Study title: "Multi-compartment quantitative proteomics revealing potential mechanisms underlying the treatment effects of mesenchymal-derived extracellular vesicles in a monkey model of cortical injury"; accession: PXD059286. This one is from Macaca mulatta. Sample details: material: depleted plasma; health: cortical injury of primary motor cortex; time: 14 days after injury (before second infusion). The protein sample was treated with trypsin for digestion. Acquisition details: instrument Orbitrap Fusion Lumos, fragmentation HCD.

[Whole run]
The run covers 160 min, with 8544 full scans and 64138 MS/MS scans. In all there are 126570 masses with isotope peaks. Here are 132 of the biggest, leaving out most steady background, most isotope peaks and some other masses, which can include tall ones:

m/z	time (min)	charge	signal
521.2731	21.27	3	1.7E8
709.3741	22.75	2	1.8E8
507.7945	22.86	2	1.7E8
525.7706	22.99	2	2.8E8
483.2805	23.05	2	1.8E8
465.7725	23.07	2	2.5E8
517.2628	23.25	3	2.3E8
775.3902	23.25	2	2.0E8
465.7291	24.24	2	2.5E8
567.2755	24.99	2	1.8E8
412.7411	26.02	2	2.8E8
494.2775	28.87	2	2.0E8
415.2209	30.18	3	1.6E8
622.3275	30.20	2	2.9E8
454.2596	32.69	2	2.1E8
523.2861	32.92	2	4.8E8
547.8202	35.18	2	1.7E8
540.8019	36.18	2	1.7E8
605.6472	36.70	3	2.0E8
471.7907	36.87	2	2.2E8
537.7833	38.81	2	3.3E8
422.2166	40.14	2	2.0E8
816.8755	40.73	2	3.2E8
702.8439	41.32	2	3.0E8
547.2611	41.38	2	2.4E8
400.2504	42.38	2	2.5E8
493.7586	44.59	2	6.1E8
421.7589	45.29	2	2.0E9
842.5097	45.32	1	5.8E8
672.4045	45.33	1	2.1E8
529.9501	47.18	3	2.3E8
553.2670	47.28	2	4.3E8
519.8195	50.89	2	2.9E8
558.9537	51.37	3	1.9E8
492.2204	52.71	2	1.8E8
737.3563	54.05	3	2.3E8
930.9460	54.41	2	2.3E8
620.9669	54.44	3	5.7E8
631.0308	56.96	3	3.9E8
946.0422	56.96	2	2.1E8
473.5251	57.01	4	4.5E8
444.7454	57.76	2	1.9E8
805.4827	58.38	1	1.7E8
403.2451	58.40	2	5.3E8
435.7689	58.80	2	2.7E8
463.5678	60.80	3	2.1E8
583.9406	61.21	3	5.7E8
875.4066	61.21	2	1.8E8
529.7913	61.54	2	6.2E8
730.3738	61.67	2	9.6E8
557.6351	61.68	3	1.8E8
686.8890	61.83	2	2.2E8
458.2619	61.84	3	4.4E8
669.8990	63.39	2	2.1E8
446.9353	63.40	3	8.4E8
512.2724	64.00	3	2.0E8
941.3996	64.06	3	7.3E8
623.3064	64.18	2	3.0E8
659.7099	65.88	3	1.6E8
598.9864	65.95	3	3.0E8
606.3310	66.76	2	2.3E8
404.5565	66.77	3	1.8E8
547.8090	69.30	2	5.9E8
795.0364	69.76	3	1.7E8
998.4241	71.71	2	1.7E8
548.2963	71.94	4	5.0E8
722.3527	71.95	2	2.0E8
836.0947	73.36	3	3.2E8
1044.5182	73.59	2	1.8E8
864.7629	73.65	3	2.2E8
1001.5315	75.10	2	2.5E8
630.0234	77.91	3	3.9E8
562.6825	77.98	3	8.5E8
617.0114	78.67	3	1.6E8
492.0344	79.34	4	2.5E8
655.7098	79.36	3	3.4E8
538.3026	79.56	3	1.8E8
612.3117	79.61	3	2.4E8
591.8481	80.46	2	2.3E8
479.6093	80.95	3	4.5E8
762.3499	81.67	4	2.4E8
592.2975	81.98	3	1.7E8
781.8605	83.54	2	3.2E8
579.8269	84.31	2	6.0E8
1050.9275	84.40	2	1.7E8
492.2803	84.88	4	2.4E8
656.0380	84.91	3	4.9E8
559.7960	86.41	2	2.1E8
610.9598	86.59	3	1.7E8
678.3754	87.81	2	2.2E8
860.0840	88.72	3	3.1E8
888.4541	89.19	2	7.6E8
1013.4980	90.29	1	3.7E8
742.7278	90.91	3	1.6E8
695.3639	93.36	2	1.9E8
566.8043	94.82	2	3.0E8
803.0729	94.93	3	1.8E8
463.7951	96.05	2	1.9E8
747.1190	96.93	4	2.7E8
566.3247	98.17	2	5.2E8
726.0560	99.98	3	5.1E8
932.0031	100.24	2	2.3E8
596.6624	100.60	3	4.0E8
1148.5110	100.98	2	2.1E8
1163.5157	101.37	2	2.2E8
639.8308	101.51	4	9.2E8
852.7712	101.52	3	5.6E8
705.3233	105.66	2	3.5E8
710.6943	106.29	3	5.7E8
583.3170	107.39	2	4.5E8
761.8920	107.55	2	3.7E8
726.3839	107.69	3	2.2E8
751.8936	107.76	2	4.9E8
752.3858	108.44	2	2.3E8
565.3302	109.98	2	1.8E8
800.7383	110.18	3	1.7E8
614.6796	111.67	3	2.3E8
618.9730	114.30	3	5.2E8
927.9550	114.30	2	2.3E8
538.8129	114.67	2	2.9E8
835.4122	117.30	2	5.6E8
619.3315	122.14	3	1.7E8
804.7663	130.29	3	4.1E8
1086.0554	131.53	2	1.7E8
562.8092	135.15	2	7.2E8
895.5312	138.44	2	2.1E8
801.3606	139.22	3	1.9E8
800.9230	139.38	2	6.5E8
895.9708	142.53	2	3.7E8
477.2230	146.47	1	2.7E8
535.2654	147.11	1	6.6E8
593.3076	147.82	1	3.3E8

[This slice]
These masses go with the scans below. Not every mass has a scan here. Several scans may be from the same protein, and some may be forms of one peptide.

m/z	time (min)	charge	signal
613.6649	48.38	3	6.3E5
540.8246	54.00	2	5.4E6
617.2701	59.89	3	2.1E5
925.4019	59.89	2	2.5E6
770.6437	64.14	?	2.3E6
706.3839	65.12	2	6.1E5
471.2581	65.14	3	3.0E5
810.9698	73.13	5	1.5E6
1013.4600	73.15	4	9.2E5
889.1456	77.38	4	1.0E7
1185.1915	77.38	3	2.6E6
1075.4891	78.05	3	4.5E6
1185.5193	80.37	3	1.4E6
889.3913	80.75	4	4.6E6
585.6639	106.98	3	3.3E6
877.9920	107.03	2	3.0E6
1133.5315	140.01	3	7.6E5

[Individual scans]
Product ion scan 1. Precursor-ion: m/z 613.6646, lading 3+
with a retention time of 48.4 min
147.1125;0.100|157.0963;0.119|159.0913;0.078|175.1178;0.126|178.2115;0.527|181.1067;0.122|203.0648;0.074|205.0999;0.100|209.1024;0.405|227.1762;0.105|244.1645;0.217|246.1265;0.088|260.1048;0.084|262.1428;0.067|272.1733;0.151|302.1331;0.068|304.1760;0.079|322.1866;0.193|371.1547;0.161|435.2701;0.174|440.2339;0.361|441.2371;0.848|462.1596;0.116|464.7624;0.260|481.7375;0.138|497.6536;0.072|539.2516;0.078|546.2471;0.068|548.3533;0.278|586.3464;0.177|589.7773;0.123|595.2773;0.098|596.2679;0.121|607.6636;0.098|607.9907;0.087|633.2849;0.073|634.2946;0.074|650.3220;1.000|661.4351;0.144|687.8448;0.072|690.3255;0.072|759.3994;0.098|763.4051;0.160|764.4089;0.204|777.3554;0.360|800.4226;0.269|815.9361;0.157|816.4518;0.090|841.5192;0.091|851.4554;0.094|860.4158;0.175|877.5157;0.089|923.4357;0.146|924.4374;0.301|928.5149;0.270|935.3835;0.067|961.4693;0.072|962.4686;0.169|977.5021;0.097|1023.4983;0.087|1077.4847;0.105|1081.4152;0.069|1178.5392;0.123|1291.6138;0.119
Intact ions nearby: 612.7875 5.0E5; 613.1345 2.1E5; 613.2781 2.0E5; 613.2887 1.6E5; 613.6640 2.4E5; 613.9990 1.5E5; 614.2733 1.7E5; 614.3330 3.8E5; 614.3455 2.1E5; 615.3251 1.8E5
Call: HAIILLTDGKSNMGGSPK
Confidence in the match: confident
Next best: -
Source protein: Complement C2 (C2, F6YJW2)
Fragment matches:
147.1125  y1
244.1645  y2
690.3255  y7
777.3554  y8
962.4686  y10
481.7375  y10++
1077.4847  y11
539.2516  y11++
1178.5392  y12
589.7773  y12++
1291.6138  y13
759.3994  y15++
815.9361  y16++
851.4554  y17++
209.1024  b2
322.1866  b3
435.2701  b4
548.3533  b5
661.4351  b6
877.5157  b8
157.0963  y3-H2O++
304.1760  b3-H2O
181.1067  a2
607.6636  p-H2O+++
607.9907  p-NH3+++
Looks chimeric with: SDVC[+57.0215]IPSQYR (2+), giving y1 175.1178, b2 203.0648, b3 302.1331, y5 650.3220, y6 763.4051, y7 923.4357

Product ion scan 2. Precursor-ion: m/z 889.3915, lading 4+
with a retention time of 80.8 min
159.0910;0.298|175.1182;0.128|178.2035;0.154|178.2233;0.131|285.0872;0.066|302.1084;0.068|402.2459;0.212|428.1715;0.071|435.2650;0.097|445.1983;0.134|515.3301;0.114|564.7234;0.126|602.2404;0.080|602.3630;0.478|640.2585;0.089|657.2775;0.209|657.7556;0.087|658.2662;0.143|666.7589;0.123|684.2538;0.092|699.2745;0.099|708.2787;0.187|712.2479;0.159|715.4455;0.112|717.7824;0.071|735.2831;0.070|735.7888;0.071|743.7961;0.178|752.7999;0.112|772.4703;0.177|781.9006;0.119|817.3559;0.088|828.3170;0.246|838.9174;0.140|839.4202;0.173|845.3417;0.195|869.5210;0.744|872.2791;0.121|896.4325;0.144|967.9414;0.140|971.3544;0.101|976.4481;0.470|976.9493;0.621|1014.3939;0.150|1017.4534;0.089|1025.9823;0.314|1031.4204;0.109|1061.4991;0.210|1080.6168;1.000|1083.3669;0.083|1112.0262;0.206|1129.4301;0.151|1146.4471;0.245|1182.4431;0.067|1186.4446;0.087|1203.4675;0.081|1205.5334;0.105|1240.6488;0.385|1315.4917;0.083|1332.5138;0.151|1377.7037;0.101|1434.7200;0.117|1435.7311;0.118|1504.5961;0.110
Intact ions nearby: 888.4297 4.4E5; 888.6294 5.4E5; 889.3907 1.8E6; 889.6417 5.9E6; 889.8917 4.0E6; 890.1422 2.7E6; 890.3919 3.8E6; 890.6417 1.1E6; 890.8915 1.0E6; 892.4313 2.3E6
Call: QC[+57.0215]RPN[+0.9840]GMWDGETAVC[+57.0215]DNGAGHC[+57.0215]PNPGISLGAVR
Confidence in the match: confident
Next best: -
Source protein: a variant or close relative of Complement C2 (C2, F6YJW2)
Fragment matches:
175.1182  y1
402.2459  y4
515.3301  y5
602.3630  y6
715.4455  y7
772.4703  y8
869.5210  y9
435.2650  y9++
1080.6168  y11
1240.6488  y12
1377.7037  y13
1434.7200  y14
781.9006  y16++
838.9174  y17++
896.4325  y18++
976.4481  y19++
1025.9823  y20++
1061.4991  y21++
1112.0262  y22++
445.1983  b3
657.2775  b5
845.3417  b7
1031.4204  b8
1146.4471  b9
1203.4675  b10
602.2404  b10++
1332.5138  b11
666.7589  b11++
1504.5961  b13
752.7999  b13++
967.9414  y19-NH3++
428.1715  b3-NH3
828.3170  b7-NH3
1014.3939  b8-NH3
1129.4301  b9-NH3
564.7234  b9-H2O++
1186.4446  b10-NH3
1315.4917  b11-NH3
657.7556  b11-H2O++
708.2787  b12-H2O++
743.7961  b13-H2O++
159.0910  W immonium
839.4202  y17++ isotope
976.9493  y19++ isotope
1435.7311  y14 isotope

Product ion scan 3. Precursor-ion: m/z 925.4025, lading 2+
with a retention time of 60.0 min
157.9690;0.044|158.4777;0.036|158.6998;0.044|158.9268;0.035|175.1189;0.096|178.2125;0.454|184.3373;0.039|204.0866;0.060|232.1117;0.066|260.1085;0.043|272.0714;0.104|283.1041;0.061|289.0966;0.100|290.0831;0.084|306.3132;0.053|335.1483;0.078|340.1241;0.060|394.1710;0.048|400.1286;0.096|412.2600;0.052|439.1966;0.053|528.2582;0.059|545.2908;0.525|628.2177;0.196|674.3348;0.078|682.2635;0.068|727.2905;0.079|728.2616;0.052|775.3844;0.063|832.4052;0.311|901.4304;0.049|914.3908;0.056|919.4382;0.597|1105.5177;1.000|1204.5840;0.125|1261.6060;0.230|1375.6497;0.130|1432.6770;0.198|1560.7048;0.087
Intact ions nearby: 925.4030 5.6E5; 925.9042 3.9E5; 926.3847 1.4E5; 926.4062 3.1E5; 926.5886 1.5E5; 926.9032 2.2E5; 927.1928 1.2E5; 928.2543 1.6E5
Call: EC[+57.0215]QGNGVWSGTEPIC[+57.0215]R
Confidence in the match: confident
Next best: -
Source protein: Complement C2 (C2, F6YJW2)
Fragment matches:
175.1189  y1
335.1483  y2
545.2908  y4
674.3348  y5
775.3844  y6
832.4052  y7
919.4382  y8
1105.5177  y9
1204.5840  y10
1261.6060  y11
1375.6497  y12
1432.6770  y13
290.0831  b2
528.2582  y4-NH3
901.4304  y8-H2O
272.0714  b2-H2O
400.1286  b3-H2O
628.2177  b6-H2O
727.2905  b7-H2O
289.0966  internal C[+57.0215]Q

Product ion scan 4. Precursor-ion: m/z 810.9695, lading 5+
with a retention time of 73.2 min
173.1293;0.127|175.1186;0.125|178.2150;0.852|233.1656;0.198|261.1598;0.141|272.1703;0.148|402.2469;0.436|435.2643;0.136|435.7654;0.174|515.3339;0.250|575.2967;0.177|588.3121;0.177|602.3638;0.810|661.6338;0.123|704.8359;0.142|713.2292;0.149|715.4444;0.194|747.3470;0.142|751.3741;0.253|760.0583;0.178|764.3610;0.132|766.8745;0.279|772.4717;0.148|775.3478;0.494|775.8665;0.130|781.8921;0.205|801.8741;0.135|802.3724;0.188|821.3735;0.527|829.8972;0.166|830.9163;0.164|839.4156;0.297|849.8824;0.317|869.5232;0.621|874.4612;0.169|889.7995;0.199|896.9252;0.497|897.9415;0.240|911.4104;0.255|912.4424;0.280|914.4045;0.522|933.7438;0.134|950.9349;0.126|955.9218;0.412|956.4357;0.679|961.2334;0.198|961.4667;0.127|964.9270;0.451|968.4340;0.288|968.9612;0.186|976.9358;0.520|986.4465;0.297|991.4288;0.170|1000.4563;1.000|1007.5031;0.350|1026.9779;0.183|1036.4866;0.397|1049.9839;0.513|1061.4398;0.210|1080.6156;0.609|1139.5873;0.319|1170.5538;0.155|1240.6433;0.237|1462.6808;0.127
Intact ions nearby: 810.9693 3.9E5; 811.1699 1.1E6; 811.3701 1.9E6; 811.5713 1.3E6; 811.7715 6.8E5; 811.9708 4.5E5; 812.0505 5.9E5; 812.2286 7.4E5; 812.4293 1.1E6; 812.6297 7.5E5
Compared with scan 2, the neutral mass is about 496.27 Da heavier. Recurring here: scan 2's y6, y7, y8, y9, y9++, y11, y12 and y16++.
Call: GSPVRQC[+57.0215]RPNGMWDGETAVC[+57.0215]DN[+0.9840]GAGHC[+57.0215]PNPGISLGAVR
Confidence in the match: probable
Next best: -
Source protein: a variant or close relative of Complement C2 (C2, F6YJW2)
Fragment matches:
175.1186  y1
402.2469  y4
515.3339  y5
602.3638  y6
715.4444  y7
772.4717  y8
869.5232  y9
435.2643  y9++
1080.6156  y11
1240.6433  y12
781.8921  y16++
839.4156  y17++
896.9252  y18++
976.9358  y19++
821.3735  b14++
849.8824  b15++
914.4045  b16++
964.9270  b17++
1000.4563  b18++
1049.9839  b19++
1061.4398  b29+++
968.4340  y19-NH3++
955.9218  b17-H2O++
991.4288  b18-H2O++

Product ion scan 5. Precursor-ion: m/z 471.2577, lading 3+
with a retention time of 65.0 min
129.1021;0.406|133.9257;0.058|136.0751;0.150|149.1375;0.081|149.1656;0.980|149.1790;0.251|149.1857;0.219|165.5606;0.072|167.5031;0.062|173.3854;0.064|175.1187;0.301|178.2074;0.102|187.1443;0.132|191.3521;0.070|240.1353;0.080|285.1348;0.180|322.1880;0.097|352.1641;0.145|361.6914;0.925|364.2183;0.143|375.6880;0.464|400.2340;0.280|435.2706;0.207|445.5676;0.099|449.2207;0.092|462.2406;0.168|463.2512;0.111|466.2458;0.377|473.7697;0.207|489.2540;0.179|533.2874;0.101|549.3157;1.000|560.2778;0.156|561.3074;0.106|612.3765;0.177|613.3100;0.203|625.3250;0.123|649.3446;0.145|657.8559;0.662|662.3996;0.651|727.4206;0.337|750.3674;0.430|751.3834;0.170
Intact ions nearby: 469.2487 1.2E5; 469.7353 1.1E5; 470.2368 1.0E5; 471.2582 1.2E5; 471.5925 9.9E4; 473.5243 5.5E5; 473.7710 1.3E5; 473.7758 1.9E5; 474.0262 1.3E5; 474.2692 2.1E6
Call: PPRDFHINLFR
Confidence in the match: confident
Next best: -
Source protein: a variant or close relative of Complement C2 (C2, F6YJW2)
Fragment matches:
175.1187  y1
322.1880  y2
435.2706  y3
549.3157  y4
662.3996  y5
400.2340  y6++
473.7697  y7++
657.8559  y10++
466.2458  b4
613.3100  b5
750.3674  b6
375.6880  b6++
489.2540  b8++
649.3446  y10-NH3++
449.2207  b4-NH3
285.1348  internal FH

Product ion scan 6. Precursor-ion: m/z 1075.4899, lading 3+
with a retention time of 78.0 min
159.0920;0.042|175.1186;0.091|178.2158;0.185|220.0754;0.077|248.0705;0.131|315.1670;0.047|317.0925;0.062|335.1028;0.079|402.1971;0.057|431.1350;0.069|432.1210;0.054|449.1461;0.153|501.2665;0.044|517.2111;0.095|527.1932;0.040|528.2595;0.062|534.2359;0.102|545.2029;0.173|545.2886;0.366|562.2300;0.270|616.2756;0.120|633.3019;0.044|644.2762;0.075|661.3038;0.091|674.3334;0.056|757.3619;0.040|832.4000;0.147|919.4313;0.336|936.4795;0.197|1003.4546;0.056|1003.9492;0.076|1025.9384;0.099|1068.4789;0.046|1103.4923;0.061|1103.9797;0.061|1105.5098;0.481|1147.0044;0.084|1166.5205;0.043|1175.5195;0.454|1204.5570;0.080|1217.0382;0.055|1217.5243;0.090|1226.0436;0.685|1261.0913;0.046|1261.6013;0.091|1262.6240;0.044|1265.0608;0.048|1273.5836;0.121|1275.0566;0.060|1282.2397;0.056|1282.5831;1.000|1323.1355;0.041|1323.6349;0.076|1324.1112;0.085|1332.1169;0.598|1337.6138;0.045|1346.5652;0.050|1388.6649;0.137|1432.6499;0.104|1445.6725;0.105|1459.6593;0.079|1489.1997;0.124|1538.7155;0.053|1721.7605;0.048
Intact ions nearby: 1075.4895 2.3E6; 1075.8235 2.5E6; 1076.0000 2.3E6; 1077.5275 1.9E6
Compared with scan 3, the neutral mass is about 1374.66 Da heavier. Shared peaks include that scan's y1, y4, y5, y7, y8, y9 and y11.
Call: C[+57.0215]SSNLVLTGSAEREC[+57.0215]QGNGVWSGTEPIC[+57.0215]R
Confidence in the match: confident
Next best: -
Source protein: Complement C2 (C2, F6YJW2)
Fragment matches:
175.1186  y1
545.2886  y4
674.3334  y5
832.4000  y7
919.4313  y8
1105.5098  y9
1261.6013  y11
1003.4546  y17++
1103.4923  y19++
1147.0044  y20++
1175.5195  y21++
1226.0436  y22++
1282.5831  y23++
1332.1169  y24++
1388.6649  y25++
1489.1997  y27++
248.0705  b2
335.1028  b3
449.1461  b4
562.2300  b5
661.3038  b6
1445.6725  b27++
528.2595  y4-NH3
1166.5205  y21-H2O++
1217.5243  y22-NH3++
1273.5836  y23-H2O++
317.0925  b3-H2O
431.1350  b4-H2O
432.1210  b4-NH3
545.2029  b5-NH3
644.2762  b6-NH3
757.3619  b7-NH3
1217.0382  b23-NH3++
220.0754  a2
534.2359  a5
633.3019  a6
315.1670  internal SNL
402.1971  internal SSNL
159.0920  W immonium
1003.9492  y17++ isotope

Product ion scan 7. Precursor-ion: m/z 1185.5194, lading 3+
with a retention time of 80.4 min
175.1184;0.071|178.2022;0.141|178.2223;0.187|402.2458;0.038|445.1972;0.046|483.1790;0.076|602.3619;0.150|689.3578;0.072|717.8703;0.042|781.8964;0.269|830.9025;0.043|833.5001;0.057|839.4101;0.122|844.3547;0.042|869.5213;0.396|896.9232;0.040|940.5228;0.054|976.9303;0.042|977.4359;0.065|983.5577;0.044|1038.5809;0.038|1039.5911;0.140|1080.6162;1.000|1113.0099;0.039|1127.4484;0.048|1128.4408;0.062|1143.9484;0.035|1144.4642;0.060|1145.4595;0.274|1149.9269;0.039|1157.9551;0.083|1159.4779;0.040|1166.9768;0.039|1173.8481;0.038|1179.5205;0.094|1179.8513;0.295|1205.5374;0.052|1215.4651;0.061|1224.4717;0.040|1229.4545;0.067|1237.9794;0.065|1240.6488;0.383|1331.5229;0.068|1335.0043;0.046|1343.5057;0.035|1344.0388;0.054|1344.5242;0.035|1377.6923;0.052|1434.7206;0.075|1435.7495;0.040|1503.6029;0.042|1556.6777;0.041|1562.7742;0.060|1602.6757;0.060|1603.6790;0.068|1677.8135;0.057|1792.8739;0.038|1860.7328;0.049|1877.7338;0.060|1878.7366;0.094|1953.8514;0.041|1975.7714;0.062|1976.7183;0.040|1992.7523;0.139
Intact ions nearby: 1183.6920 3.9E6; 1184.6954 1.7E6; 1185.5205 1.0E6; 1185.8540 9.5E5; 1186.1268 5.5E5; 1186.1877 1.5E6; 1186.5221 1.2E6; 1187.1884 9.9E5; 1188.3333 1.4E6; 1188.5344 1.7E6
Same neutral mass as scan 2, in a different charge state and at about the same time. A modification may sit on another residue here, which would move the fragments between the two sites. The peaks in common include that scan's y4, y6, y9, y11, y12, y13, y14 and y16++.
Call: QC[+57.0215]RPNGMWDGETAVC[+57.0215]DN[+0.9840]GAGHC[+57.0215]PNPGISLGAVR
Confidence in the match: confident
Next best: -
Source protein: a variant or close relative of Complement C2 (C2, F6YJW2)
Fragment matches:
175.1184  y1
402.2458  y4
602.3619  y6
869.5213  y9
983.5577  y10
1080.6162  y11
1240.6488  y12
1377.6923  y13
689.3578  y13++
1434.7206  y14
717.8703  y14++
1562.7742  y16
781.8964  y16++
1677.8135  y17
839.4101  y17++
896.9232  y18++
976.9303  y19++
1205.5374  y24++
445.1972  b3
844.3547  b7
1145.4595  b9
1331.5229  b11
1503.6029  b13
1602.6757  b14
1877.7338  b16
1992.7523  b17
1157.9551  b21++
1237.9794  b22++
1343.5057  b24++
830.9025  y17-NH3++
1127.4484  b9-H2O
1128.4408  b9-NH3
1860.7328  b16-NH3
1229.4545  b22-NH3++
1335.0043  b24-NH3++
1179.5205  p-H2O+++
1179.8513  p-NH3+++
977.4359  y19++ isotope
1603.6790  b14 isotope
1878.7366  b16 isotope

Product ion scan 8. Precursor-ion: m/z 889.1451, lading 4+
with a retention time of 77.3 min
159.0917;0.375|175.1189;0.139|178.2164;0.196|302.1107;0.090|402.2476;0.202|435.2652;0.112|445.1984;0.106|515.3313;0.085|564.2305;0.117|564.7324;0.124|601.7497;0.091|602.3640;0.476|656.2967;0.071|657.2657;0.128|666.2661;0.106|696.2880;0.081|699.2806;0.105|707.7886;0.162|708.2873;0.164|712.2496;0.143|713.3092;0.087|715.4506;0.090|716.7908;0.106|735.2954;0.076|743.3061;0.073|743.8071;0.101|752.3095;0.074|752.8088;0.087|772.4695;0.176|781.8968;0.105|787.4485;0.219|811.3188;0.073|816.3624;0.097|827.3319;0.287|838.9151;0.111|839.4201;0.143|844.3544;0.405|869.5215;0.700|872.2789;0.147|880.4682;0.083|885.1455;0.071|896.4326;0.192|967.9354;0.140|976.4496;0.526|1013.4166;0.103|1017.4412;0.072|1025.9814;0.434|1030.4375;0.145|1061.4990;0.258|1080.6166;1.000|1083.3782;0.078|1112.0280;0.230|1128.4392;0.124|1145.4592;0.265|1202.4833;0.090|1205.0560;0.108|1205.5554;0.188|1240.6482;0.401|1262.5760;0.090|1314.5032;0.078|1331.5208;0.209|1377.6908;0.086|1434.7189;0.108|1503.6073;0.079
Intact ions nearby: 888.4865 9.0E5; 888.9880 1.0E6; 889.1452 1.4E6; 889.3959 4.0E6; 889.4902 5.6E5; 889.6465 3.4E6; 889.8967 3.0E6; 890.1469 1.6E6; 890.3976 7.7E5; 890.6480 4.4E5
Relative to scan 7, this peptide measures about 0.99 Da lighter. Shared peaks include that scan's y4, y6, y9, y11, y12, y13, y14 and y16++. Moved by the same mass, divided by the ion's charge: scan 7's y17++ to 838.9151, y18++ to 896.4326, y19++ to 976.4496, y24++ to 1205.0560.
Call: QC[+57.0215]RPNGMWDGETAVC[+57.0215]DNGAGHC[+57.0215]PNPGISLGAVR
Confidence in the match: confident
Next best: -
Source protein: a variant or close relative of Complement C2 (C2, F6YJW2)
Fragment matches:
175.1189  y1
402.2476  y4
515.3313  y5
602.3640  y6
715.4506  y7
772.4695  y8
869.5215  y9
435.2652  y9++
1080.6166  y11
1240.6482  y12
1377.6908  y13
1434.7189  y14
781.8968  y16++
838.9151  y17++
896.4326  y18++
976.4496  y19++
1025.9814  y20++
1061.4990  y21++
1112.0280  y22++
1205.0560  y24++
1262.5760  y25++
445.1984  b3
656.2967  b5
713.3092  b6
844.3544  b7
1030.4375  b8
1145.4592  b9
1202.4833  b10
601.7497  b10++
1331.5208  b11
666.2661  b11++
716.7908  b12++
1503.6073  b13
752.3095  b13++
967.9354  y19-NH3++
696.2880  b6-NH3
827.3319  b7-NH3
1013.4166  b8-NH3
1128.4392  b9-NH3
564.2305  b9-H2O++
1314.5032  b11-NH3
657.2657  b11-H2O++
707.7886  b12-H2O++
743.3061  b13-H2O++
816.3624  a7
159.0917  W immonium
564.7324  b9-H2O++ isotope
708.2873  b12-H2O++ isotope
743.8071  b13-H2O++ isotope
752.8088  b13++ isotope
839.4201  y17++ isotope
1205.5554  y24++ isotope

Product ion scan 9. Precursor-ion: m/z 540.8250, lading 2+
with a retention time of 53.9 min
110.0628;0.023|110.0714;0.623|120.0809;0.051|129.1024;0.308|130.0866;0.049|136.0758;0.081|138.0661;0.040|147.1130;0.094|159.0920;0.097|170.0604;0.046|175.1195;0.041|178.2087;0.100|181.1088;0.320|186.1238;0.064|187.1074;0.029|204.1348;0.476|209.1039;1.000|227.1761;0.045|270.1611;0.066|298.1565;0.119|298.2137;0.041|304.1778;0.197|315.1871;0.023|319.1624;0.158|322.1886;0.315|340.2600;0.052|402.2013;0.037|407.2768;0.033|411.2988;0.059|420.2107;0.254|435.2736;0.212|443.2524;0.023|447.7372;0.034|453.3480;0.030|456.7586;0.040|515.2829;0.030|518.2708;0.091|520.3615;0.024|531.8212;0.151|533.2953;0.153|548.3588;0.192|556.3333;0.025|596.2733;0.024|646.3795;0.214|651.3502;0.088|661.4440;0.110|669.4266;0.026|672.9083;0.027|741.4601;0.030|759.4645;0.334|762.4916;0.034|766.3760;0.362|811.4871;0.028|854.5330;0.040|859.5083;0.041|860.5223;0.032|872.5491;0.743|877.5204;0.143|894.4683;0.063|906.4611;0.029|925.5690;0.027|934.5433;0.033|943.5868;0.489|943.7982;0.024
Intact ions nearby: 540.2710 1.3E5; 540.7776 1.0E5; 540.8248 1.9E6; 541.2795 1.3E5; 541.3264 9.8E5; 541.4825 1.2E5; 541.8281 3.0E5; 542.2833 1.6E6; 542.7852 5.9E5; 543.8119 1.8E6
Against scan 1, the neutral mass is about 758.34 Da lighter. Recurring here: scan 1's b2, b3, b4, b5, b6, b8 and y1. Shifted by that mass: scan 1's y10 to 204.1348 (y2 here), y12 to 420.2107 (y4 here).
Call: HAIILLTDGK
Confidence in the match: confident
Next best: -
Source protein: Complement C2 (C2, F6YJW2)
Fragment matches:
147.1130  y1
204.1348  y2
319.1624  y3
420.2107  y4
533.2953  y5
646.3795  y6
759.4645  y7
872.5491  y8
943.5868  y9
209.1039  b2
322.1886  b3
435.2736  b4
548.3588  b5
661.4440  b6
762.4916  b7
877.5204  b8
934.5433  b9
129.1024  y1-H2O
130.0866  y1-NH3
186.1238  y2-H2O
187.1074  y2-NH3
402.2013  y4-H2O
515.2829  y5-H2O
741.4601  y7-H2O
854.5330  y8-H2O
925.5690  y9-H2O
304.1778  b3-H2O
859.5083  b8-H2O
181.1088  a2
407.2768  a4
520.3615  a5
531.8212  p-H2O++
227.1761  internal II
298.2137  internal AII
340.2600  internal IIL
411.2988  internal AIIL
443.2524  internal LLTD
453.3480  internal IILL
110.0714  H immonium

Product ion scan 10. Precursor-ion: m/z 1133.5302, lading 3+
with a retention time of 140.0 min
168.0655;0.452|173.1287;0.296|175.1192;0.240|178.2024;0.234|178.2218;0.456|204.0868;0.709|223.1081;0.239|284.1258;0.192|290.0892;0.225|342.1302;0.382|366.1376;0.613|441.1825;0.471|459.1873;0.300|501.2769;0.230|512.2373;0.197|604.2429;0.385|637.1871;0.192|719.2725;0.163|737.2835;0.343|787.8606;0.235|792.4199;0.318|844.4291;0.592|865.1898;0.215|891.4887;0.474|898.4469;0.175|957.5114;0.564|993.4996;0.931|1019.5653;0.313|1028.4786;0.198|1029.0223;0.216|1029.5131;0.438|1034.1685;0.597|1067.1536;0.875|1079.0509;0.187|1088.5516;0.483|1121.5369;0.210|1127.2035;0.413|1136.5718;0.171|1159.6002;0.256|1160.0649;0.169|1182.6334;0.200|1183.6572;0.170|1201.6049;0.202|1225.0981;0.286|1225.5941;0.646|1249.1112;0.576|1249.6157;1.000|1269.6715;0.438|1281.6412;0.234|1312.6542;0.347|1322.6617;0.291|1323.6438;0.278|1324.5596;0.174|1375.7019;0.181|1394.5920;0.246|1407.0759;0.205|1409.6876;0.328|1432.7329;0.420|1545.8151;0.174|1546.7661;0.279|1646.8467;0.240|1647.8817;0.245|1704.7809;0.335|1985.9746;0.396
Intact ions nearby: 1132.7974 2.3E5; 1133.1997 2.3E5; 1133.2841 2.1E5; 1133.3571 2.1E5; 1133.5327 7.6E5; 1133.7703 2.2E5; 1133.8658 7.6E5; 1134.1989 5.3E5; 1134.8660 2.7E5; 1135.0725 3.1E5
Call: QPYSYDFPEDVAPALGTSFSHMLGATNPTQR at M+1
Confidence in the match: probable
Next best: -
Source protein: Complement C2 (C2, F6YJW2)
Fragment matches:
175.1192  y1
501.2769  y4
844.4291  y8
957.5114  y9
1088.5516  y10
1225.5941  y11
1312.6542  y12
1546.7661  y14
1704.7809  y16
1985.9746  y19
993.4996  y19++
1029.0223  y20++
1249.1112  y24++
1322.6617  y25++
459.1873  b4-NH3
737.2835  b6-NH3
1324.5596  b11-NH3
1394.5920  b12-H2O
1127.2035  p-H2O+++
342.1302  internal PED
512.2373  internal PEDVA
1249.6157  y24++ isotope

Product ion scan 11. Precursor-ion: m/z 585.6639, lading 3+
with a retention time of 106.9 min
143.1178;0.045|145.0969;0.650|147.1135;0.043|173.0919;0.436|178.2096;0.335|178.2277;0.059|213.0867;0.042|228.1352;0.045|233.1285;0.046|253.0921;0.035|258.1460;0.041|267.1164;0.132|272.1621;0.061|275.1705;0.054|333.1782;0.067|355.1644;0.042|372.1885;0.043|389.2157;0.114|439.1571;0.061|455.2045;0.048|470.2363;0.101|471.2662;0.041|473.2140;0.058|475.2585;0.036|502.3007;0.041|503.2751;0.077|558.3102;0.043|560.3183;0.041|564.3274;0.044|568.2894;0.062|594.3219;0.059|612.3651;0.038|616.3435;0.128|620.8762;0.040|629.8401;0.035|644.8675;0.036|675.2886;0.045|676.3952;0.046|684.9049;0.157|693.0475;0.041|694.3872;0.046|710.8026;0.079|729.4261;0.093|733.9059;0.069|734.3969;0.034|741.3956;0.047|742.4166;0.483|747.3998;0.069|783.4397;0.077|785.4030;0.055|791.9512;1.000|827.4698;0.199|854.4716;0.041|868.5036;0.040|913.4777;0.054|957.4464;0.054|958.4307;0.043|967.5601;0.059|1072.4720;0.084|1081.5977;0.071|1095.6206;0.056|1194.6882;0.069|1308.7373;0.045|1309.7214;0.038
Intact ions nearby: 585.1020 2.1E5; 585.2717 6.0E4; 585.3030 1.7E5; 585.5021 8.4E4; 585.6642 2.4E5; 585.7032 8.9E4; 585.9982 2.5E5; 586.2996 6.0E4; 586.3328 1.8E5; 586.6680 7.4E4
Call: TAVDQIREILNINQK
Confidence in the match: confident
Next best: -
Source protein: Complement C2 (C2, F6YJW2)
Fragment matches:
147.1135  y1
275.1705  y2
389.2157  y3
502.3007  y4
616.3435  y5
729.4261  y6
564.3274  y9++
620.8762  y10++
684.9049  y11++
742.4166  y12++
791.9512  y13++
827.4698  y14++
173.0919  b2
272.1621  b3
913.4777  b8
258.1460  y2-NH3
372.1885  y3-NH3
612.3651  y10-NH3++
676.3952  y11-NH3++
733.9059  y12-NH3++
783.4397  y13-NH3++
145.0969  a2
228.1352  internal LN
470.2363  internal NINQ

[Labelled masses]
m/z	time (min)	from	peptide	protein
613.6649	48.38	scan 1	HAIILLTDGKSNMGGSPK	Complement C2 (F6YJW2)
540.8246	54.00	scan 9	HAIILLTDGK	Complement C2 (F6YJW2)
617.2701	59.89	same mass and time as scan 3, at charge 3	EC[+57.0215]QGNGVWSGTEPIC[+57.0215]R	Complement C2 (F6YJW2)
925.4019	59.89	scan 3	EC[+57.0215]QGNGVWSGTEPIC[+57.0215]R	Complement C2 (F6YJW2)
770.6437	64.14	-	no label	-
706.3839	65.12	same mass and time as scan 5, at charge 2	PPRDFHINLFR	a variant or close relative of Complement C2 (F6YJW2)
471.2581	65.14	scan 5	PPRDFHINLFR	a variant or close relative of Complement C2 (F6YJW2)
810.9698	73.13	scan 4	GSPVRQC[+57.0215]RPNGMWDGETAVC[+57.0215]DN[+0.9840]GAGHC[+57.0215]PNPGISLGAVR	a variant or close relative of Complement C2 (F6YJW2)
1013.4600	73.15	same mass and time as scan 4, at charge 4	GSPVRQC[+57.0215]RPNGMWDGETAVC[+57.0215]DN[+0.9840]GAGHC[+57.0215]PNPGISLGAVR	a variant or close relative of Complement C2 (F6YJW2)
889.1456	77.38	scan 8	QC[+57.0215]RPNGMWDGETAVC[+57.0215]DNGAGHC[+57.0215]PNPGISLGAVR	a variant or close relative of Complement C2 (F6YJW2)
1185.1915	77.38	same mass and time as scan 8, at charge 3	QC[+57.0215]RPNGMWDGETAVC[+57.0215]DNGAGHC[+57.0215]PNPGISLGAVR	a variant or close relative of Complement C2 (F6YJW2)
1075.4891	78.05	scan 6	C[+57.0215]SSNLVLTGSAEREC[+57.0215]QGNGVWSGTEPIC[+57.0215]R	Complement C2 (F6YJW2)
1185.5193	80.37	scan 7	QC[+57.0215]RPNGMWDGETAVC[+57.0215]DN[+0.9840]GAGHC[+57.0215]PNPGISLGAVR	a variant or close relative of Complement C2 (F6YJW2)
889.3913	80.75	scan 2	QC[+57.0215]RPN[+0.9840]GMWDGETAVC[+57.0215]DNGAGHC[+57.0215]PNPGISLGAVR	a variant or close relative of Complement C2 (F6YJW2)
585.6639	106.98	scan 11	TAVDQIREILNINQK	Complement C2 (F6YJW2)
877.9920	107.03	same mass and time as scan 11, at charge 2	TAVDQIREILNINQK	Complement C2 (F6YJW2)
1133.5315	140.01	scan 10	QPYSYDFPEDVAPALGTSFSHMLGATNPTQR at M+1	Complement C2 (F6YJW2)

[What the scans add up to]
- Scans 1, 2, 3, 4, 5, 6, 7, 8, 9, 10 and 11: 9 peptides of Complement C2 (C2, F6YJW2) or of its close relatives.